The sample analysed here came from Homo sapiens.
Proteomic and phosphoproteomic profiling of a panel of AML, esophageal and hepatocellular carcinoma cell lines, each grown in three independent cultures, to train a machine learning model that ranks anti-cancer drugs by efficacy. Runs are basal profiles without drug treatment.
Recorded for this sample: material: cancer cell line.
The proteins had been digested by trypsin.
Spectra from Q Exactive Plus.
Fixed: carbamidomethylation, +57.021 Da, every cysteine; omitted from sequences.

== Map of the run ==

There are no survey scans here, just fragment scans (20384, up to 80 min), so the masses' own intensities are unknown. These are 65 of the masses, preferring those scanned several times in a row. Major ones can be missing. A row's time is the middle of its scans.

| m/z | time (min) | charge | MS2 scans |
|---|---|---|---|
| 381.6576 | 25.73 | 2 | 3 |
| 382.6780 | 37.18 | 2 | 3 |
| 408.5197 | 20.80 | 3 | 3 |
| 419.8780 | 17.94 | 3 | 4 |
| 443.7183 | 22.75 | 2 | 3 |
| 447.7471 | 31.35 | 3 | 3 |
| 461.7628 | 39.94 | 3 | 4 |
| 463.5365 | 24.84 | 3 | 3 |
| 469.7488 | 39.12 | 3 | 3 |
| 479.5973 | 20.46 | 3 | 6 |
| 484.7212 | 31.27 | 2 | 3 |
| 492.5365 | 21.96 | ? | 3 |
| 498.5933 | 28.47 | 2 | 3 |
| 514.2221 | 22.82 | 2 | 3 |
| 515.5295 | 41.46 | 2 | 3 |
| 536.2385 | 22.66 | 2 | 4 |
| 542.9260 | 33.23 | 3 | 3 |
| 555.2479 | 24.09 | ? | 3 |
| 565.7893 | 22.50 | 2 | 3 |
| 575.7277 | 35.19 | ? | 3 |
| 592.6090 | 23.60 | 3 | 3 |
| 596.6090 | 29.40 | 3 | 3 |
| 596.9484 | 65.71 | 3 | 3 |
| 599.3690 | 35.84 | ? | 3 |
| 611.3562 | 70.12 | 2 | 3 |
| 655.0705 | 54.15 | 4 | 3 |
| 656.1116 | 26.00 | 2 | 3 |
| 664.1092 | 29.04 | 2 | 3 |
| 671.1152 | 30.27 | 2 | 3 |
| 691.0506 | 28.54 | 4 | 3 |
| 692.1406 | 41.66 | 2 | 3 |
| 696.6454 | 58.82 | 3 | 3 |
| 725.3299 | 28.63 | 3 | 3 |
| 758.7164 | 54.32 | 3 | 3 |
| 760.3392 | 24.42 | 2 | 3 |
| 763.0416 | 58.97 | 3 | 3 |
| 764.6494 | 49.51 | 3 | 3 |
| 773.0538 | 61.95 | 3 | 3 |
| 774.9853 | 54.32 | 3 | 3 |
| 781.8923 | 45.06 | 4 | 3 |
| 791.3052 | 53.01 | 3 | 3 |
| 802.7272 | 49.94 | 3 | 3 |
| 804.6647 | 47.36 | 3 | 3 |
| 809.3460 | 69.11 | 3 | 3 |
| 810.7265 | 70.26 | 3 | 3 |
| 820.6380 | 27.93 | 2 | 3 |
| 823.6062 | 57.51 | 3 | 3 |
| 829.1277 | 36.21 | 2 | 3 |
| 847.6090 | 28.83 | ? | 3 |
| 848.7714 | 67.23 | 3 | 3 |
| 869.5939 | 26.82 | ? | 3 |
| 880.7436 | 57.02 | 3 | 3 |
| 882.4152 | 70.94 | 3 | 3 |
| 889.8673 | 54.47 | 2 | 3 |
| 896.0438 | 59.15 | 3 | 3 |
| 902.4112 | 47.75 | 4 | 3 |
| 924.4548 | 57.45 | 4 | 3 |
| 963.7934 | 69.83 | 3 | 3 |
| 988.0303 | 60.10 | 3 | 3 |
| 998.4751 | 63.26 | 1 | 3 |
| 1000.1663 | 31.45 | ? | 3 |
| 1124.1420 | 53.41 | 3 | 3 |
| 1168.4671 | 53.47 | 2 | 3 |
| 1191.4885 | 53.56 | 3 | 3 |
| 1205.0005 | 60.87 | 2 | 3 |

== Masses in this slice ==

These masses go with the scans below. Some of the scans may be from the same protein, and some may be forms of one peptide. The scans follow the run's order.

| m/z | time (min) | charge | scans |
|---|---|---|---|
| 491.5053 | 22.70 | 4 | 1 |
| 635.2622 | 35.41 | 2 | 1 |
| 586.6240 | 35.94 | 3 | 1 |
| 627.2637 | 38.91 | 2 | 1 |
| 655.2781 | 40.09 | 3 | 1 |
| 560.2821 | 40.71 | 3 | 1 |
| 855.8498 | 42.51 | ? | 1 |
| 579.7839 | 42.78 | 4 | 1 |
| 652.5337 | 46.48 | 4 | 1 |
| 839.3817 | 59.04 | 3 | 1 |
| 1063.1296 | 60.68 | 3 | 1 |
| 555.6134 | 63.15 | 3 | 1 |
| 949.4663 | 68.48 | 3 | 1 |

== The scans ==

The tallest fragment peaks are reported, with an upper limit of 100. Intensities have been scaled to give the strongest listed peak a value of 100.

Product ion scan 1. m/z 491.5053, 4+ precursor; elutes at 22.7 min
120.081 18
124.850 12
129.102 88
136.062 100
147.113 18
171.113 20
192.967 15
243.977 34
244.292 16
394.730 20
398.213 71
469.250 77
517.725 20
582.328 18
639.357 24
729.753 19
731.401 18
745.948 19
Putative IDs:
1) KKSSSEAKPTS[Phospho]LGLAGGHK, probability 25%
2) KKS[Phospho]SSEAKPTSLGLAGGHK, probability 15%
3) KKSSS[Phospho]EAKPTSLGLAGGHK, probability 15%
4) KKSS[Phospho]SEAKPTSLGLAGGHK, probability 15%
5) something else, probability 30%
The peaks do not settle the modification site.
Protein: Protein capicua homolog (CIC, Q96RK0), if the peptide is right
Identified fragments (top candidate): b2(2+) (129.102), y1 (147.113), int LG (171.113), y4 (398.213), y5 (469.250), y6 (582.328), y7 (639.357)

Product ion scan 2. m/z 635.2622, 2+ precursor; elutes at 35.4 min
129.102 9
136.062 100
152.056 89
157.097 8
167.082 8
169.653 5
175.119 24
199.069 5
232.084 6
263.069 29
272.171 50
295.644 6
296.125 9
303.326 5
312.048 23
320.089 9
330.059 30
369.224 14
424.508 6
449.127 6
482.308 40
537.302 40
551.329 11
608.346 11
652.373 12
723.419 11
Putative IDs:
1) M[Oxidation]DGEATS[Phospho]PLPR, probability 95%
Protein: Pleckstrin homology-like domain family B member 1 (PHLDB1, Q86UU1)
Identified fragments: y1 (175.119), b2-CH4SO (199.069), b2 (263.069), y2 (272.171), b3 (320.089), y4 (482.308), y5-H3PO4 (551.329), y6-H3PO4 (652.373), y7-H3PO4 (723.419)

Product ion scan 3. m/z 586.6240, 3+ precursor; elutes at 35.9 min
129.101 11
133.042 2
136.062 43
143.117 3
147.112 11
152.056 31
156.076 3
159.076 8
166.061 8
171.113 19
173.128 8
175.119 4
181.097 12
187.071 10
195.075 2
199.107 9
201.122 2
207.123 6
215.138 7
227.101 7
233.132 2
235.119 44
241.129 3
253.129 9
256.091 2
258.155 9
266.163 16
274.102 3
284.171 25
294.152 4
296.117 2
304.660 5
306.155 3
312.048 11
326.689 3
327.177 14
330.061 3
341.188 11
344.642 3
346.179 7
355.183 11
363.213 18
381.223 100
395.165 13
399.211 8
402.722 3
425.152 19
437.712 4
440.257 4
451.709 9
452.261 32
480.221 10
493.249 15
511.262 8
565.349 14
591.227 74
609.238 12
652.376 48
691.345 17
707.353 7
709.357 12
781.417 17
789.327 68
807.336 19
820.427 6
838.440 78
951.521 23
Putative IDs:
1) TRS[Phospho]PSPTLGESLAPHK, probability 98%
Protein: Pleckstrin homology-like domain family B member 1 (PHLDB1, Q86UU1)
Identified fragments: y1-H2O (129.101), int LG-CO (143.117), y1 (147.112), int GE-CO (159.076), int LG (171.113), int SL-CO (173.128), int PT-H2O (181.097), int GE (187.071), int PT (199.107), int SL (201.122), int PH-CO (207.123), int TL (215.138), int PH (235.119), b2-NH3 (241.129), int GES-H2O (256.091), b2 (258.155), int GES (274.102), y2 (284.171), b5-H2O(2+) (296.117), b6-H3PO4(2+) (304.660), int APH (306.155), y6(2+) (326.689), b3-H3PO4 (327.177), b6-H2O(2+) (344.642), b7-H3PO4(2+) (355.183), y3-H2O (363.213), y3 (381.223), b7-H2O(2+) (395.165), b3 (425.152), b8-H2O(2+) (451.709), y4 (452.261), b9-H2O(2+) (480.221), b5-H3PO4 (511.262), y5 (565.349), b5-H2O (591.227), b5 (609.238), y6 (652.376), b7-H3PO4 (709.357), y7 (781.417), b7-H2O (789.327), b7 (807.336), y8-H2O (820.427), y8 (838.440), y9 (951.521)

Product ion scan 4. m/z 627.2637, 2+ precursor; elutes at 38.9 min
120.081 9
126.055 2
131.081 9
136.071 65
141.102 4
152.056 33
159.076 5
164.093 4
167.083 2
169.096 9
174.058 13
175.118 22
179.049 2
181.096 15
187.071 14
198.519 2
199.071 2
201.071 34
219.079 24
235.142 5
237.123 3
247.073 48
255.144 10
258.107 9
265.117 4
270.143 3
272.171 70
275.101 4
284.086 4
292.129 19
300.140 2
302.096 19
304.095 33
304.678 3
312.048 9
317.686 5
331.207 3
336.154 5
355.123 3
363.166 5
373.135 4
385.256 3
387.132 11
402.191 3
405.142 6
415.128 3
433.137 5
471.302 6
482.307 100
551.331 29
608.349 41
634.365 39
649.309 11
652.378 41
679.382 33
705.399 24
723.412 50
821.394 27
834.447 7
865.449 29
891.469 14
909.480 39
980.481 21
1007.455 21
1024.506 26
Against scan 2, this peptide measures about 16.00 Da lighter. Shared peaks include scan 2's y1, y2 and y4. Shifted by that mass: scan 2's b2 to 247.073, b3 to 304.095.
Putative IDs:
1) MDGEATS[Phospho]PLPR, probability 99%
Protein: Pleckstrin homology-like domain family B member 1 (PHLDB1, Q86UU1)
Identified fragments: int GE-CO (159.076), y1 (175.118), int GE (187.071), a2 (219.079), b2 (247.073), y2-NH3 (255.144), int GEA (258.107), y2 (272.171), int DGE-H2O (284.086), int DGE (302.096), b3 (304.095), int DGEA (373.135), y3 (385.256), y7-H2O(2+) (402.191), a4 (405.142), b4-H2O (415.128), b4 (433.137), y4 (482.307), y5-H3PO4 (551.331), y5 (649.309), y6-H3PO4 (652.378), y7-H3PO4 (723.412), y7 (821.394), y9-H3PO4 (909.480), y9 (1007.455), y10-H3PO4 (1024.506)

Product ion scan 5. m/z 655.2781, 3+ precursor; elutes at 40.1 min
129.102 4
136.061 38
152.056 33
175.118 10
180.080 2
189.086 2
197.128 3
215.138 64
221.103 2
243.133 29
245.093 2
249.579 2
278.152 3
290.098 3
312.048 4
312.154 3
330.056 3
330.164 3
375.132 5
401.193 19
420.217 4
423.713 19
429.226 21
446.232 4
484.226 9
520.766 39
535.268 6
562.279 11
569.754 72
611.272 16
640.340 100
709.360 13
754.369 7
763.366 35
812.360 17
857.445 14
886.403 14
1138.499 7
Putative IDs:
1) LESSDLT[Phospho]PPHS[Phospho]PPPSSR, probability 95%
Protein: Pleckstrin homology domain-containing family G member 2 (PLEKHG2, Q9H7P9)
Identified fragments: y1 (175.118), a2 (215.138), b2 (243.133), int SSD (290.098), b3-H2O (312.154), b3 (330.164), y8-H3PO4(2+) (423.713), y4 (446.232), y10-H3PO4(2+) (520.766), y10(2+) (569.754), y11-H3PO4(2+) (611.272), y6 (640.340), y7-H3PO4 (709.360), y15-H3PO4(2+) (812.360), y10 (1138.499)

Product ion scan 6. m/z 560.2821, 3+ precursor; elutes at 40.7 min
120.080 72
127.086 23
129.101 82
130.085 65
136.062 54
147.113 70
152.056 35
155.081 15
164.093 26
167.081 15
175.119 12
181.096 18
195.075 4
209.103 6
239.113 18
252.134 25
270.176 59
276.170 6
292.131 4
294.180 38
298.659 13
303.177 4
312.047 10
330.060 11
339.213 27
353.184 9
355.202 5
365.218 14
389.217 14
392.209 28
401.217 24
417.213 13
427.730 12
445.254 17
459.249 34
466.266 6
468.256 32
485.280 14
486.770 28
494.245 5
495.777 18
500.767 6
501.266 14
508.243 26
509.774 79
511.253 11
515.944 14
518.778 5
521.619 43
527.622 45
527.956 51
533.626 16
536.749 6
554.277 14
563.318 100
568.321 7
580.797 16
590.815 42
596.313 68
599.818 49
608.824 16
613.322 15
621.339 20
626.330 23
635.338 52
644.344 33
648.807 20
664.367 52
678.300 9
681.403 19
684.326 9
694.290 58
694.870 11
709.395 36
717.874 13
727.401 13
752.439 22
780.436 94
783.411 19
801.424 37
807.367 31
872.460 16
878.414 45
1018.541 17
Putative IDs:
1) RLS[Phospho]EQLAHTPTAFK, probability 99%
Protein: Phosphatidylinositol 4-kinase beta (PI4KB, Q9UBF8)
Identified fragments: Imm-F (120.080), b2-NH3(2+) (127.086), y1-H2O (129.101), y1-NH3 (130.085), y1 (147.113), int AH (209.103), int HT (239.113), y2-H2O (276.170), y2 (294.180), b5-H3PO4(2+) (298.659), b3-H3PO4 (339.213), b6-H3PO4(2+) (355.202), y3 (365.218), y7-H2O(2+) (392.209), y7(2+) (401.217), int PTAF (417.213), y8-H2O(2+) (427.730), b8-H3PO4(2+) (459.249), y4 (466.266), b4-H3PO4 (468.256), b8(2+) (508.243), b9-H3PO4(2+) (509.774), p-H3PO4(3+) (527.622), p-H3PO4(3+)+i (527.956), p-H2O(3+) (554.277), y5 (563.318), b5-H3PO4 (596.313), b11-H3PO4(2+) (608.824), b12-H3PO4(2+) (644.344), b11-H2O(2+) (648.807), y6 (664.367), b12-H2O(2+) (684.326), b5 (694.290), b6-H3PO4 (709.395), b13-H3PO4(2+) (717.874), b7-H3PO4 (780.436), y7-H2O (783.411), y7 (801.424), b6 (807.367), y8 (872.460), b7 (878.414), b9-H3PO4 (1018.541)

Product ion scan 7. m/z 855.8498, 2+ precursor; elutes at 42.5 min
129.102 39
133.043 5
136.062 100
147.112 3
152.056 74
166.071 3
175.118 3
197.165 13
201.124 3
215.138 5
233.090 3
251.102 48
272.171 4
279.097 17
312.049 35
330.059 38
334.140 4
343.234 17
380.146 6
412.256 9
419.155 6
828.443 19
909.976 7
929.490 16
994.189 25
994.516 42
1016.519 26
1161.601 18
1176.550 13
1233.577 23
Putative IDs:
1) DYTGCSTSESLS[Phospho]PVK, probability 90%
Protein: Myelin protein zero-like protein 1 (MPZL1, O95297)
Identified fragments: y1-H2O (129.102), Imm-C(cam) (133.043), y1 (147.112), a2 (251.102), b2 (279.097), y3 (343.234), b3 (380.146), y4-H3PO4 (412.256), b4-H2O (419.155), y8-H3PO4 (828.443), y9-H3PO4 (929.490), y10-H3PO4 (1016.519), y11-H3PO4 (1176.550), y12-H3PO4 (1233.577)

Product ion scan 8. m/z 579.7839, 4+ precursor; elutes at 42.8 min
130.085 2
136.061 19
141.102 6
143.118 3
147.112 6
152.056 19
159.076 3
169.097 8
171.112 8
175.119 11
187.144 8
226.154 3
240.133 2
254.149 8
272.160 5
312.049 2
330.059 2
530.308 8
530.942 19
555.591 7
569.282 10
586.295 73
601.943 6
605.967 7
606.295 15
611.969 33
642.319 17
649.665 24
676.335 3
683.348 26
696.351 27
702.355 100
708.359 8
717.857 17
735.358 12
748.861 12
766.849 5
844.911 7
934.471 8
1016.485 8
Putative IDs:
1) IGTLQDRPPS[Phospho]PFREPPGSER, probability 90%
Protein: Pleckstrin homology-like domain family B member 1 (PHLDB1, Q86UU1)
Identified fragments: a2 (143.118), b2 (171.112), y1 (175.119), b3-H2O (254.149), b3 (272.160), y10(2+) (586.295), y15(3+) (601.943), y6 (642.319), y13-H3PO4(2+) (717.857), y13(2+) (766.849)

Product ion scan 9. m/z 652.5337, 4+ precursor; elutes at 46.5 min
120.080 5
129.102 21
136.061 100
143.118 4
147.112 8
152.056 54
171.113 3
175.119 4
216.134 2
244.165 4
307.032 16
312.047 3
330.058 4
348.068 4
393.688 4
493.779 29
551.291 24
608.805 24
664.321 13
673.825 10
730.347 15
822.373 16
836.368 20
Putative IDs:
1) KNS[Phospho]ITEIS[Phospho]DNEDDLLEYHRR, probability 55%
2) KNSIT[Phospho]EIS[Phospho]DNEDDLLEYHRR, probability 30%
3) something else, probability 15%
The peaks do not settle the modification site.
Protein: Pleckstrin homology-like domain family B member 1 (PHLDB1, Q86UU1)
Identified fragments (top candidate): y1 (175.119), y7(2+) (493.779), y8(2+) (551.291), y9(2+) (608.805), y10-H2O(2+) (664.321), y11(2+) (730.347), y13-H3PO4(2+) (822.373)

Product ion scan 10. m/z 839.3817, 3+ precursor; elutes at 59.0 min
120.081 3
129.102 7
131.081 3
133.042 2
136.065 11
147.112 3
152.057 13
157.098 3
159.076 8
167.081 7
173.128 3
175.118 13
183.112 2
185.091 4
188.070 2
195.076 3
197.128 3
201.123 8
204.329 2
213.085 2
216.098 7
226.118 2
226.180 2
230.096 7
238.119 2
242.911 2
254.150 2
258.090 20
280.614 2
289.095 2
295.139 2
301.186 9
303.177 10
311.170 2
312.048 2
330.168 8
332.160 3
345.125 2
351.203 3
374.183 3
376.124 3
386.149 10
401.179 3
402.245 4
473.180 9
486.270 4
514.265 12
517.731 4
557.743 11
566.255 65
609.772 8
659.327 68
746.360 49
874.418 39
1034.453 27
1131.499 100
Putative IDs:
1) LS[Phospho]PAYSLGSLTGASPCQSPCVQR, probability 40%
2) LSPAYSLGSLTGAS[Phospho]PCQSPCVQR, probability 15%
3) LSPAYSLGS[Phospho]LTGASPCQSPCVQR, probability 15%
4) LSPAYSLGSLT[Phospho]GASPCQSPCVQR, probability 15%
5) something else, probability 15%
The peaks do not settle the modification site.
Protein: Pleckstrin homology-like domain family B member 1 (PHLDB1, Q86UU1)
Identified fragments (top candidate): int TG-CO (131.081), Imm-C(cam) (133.042), int SP-CO (157.098), int TG (159.076), int SP-H2O (167.081), int SL-CO (173.128), y1 (175.118), b2-H3PO4 (183.112), int SP (185.091), int SL (201.123), int QS (216.098), int PC-CO (230.096), int PC (258.090), int CQ (289.095), y2 (303.177), y5(2+) (330.168), int PAY (332.160), b4-H3PO4 (351.203), int PCQ (386.149), y3 (402.245), int SPCQ (473.180), b5-H3PO4 (514.265), y8(2+) (517.731), y9-NH3(2+) (557.743), y9(2+) (566.255), y10(2+) (609.772), y5 (659.327), y6 (746.360), y7 (874.418), y8 (1034.453), y9 (1131.499)

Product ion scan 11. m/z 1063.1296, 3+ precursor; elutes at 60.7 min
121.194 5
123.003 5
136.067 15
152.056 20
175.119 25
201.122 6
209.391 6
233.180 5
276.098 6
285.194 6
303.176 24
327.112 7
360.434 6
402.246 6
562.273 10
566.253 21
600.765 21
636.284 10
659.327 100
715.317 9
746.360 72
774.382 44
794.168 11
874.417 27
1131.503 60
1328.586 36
Putative IDs:
1) GSFSGRLS[Phospho]PAYSLGSLTGAS[Phospho]PCQSPCVQR, probability 45%
2) GSFS[Phospho]GRLSPAYSLGSLTGAS[Phospho]PCQSPCVQR, probability 20%
3) GS[Phospho]FSGRLSPAYSLGSLTGAS[Phospho]PCQSPCVQR, probability 20%
4) something else, probability 15%
The peaks do not settle the modification site.
Protein: Pleckstrin homology-like domain family B member 1 (PHLDB1, Q86UU1)
Identified fragments (top candidate): y1 (175.119), int SL (201.122), y2 (303.176), y3 (402.246), y4 (562.273), y9(2+) (566.253), y10-H3PO4(2+) (600.765), y11-H3PO4(2+) (636.284), y5 (659.327), y13-H3PO4(2+) (715.317), y6 (746.360), b8-H3PO4 (774.382), y7 (874.417), y9 (1131.503), y12-H3PO4 (1328.586)

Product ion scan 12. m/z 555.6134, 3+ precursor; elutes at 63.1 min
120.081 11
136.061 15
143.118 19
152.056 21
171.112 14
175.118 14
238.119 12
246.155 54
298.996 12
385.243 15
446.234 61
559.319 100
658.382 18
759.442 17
Putative IDs:
1) GLLTDS[Phospho]PAATVLAEAR, probability 90%
2) GLLT[Phospho]DSPAATVLAEAR, probability 5%
The peaks do not settle the modification site.
Protein: Pleckstrin homology-like domain family B member 1 (PHLDB1, Q86UU1)
Identified fragments (top candidate): a2 (143.118), b2 (171.112), y1 (175.118), y2 (246.155), b4 (385.243), y4 (446.234), y5 (559.319), y6 (658.382)

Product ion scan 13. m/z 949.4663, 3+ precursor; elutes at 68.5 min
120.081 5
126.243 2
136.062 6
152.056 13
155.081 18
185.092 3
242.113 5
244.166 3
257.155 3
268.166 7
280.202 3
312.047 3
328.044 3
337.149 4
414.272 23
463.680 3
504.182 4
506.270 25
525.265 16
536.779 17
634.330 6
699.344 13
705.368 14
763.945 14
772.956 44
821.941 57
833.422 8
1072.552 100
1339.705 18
Putative IDs:
1) SPGS[Phospho]IFQPQLADVSPGLPAAQAQPSFR, probability 65%
2) S[Phospho]PGSIFQPQLADVSPGLPAAQAQPSFR, probability 10%
3) SPGSIFQPQLADVS[Phospho]PGLPAAQAQPSFR, probability 10%
The peaks do not settle the modification site.
Protein: Cullin-7 (CUL7, Q14999)
Identified fragments (top candidate): Imm-F (120.081), int PG (155.081), b2 (185.092), b3 (242.113), int PGL (268.166), b5-H2O (504.182), y4 (506.270), int PQLAD (525.265), y10(2+) (536.779), y5 (634.330), b7-H3PO4 (699.344), y6 (705.368), y7 (833.422), y10 (1072.552), y13 (1339.705)

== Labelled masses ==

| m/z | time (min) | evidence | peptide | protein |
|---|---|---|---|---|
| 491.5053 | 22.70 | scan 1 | KKSSSEAKPTS[Phospho]LGLAGGHK (only a guess) | CIC, if the peptide is right |
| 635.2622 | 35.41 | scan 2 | M[Oxidation]DGEATS[Phospho]PLPR | PHLDB1 |
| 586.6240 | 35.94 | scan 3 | TRS[Phospho]PSPTLGESLAPHK | PHLDB1 |
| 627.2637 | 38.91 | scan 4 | MDGEATS[Phospho]PLPR | PHLDB1 |
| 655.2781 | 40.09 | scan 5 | LESSDLT[Phospho]PPHS[Phospho]PPPSSR | PLEKHG2 |
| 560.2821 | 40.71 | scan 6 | RLS[Phospho]EQLAHTPTAFK | PI4KB |
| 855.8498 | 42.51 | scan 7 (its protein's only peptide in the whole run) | DYTGCSTSESLS[Phospho]PVK | MPZL1 (rests on one peptide) |
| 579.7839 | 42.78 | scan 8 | IGTLQDRPPS[Phospho]PFREPPGSER | PHLDB1 |
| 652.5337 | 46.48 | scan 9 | KNS[Phospho]ITEIS[Phospho]DNEDDLLEYHRR (site uncertain) | PHLDB1 |
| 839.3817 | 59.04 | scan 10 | LS[Phospho]PAYSLGSLTGASPCQSPCVQR (site uncertain) | PHLDB1 |
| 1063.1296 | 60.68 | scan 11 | GSFSGRLS[Phospho]PAYSLGSLTGAS[Phospho]PCQSPCVQR (site uncertain) | PHLDB1 |
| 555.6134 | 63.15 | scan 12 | GLLTDS[Phospho]PAATVLAEAR (site uncertain) | PHLDB1 |
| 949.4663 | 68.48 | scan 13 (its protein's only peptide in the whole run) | SPGS[Phospho]IFQPQLADVSPGLPAAQAQPSFR (site uncertain) | CUL7 (rests on one peptide) |

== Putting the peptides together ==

- Scans 2, 3, 4, 8, 9, 10, 11 and 12: 7 peptides of Pleckstrin homology-like domain family B member 1 (PHLDB1, Q86UU1). These scans cover residues 329-344, 395-414, 516-560, 576-595 and 965-975 of its 1377 residues.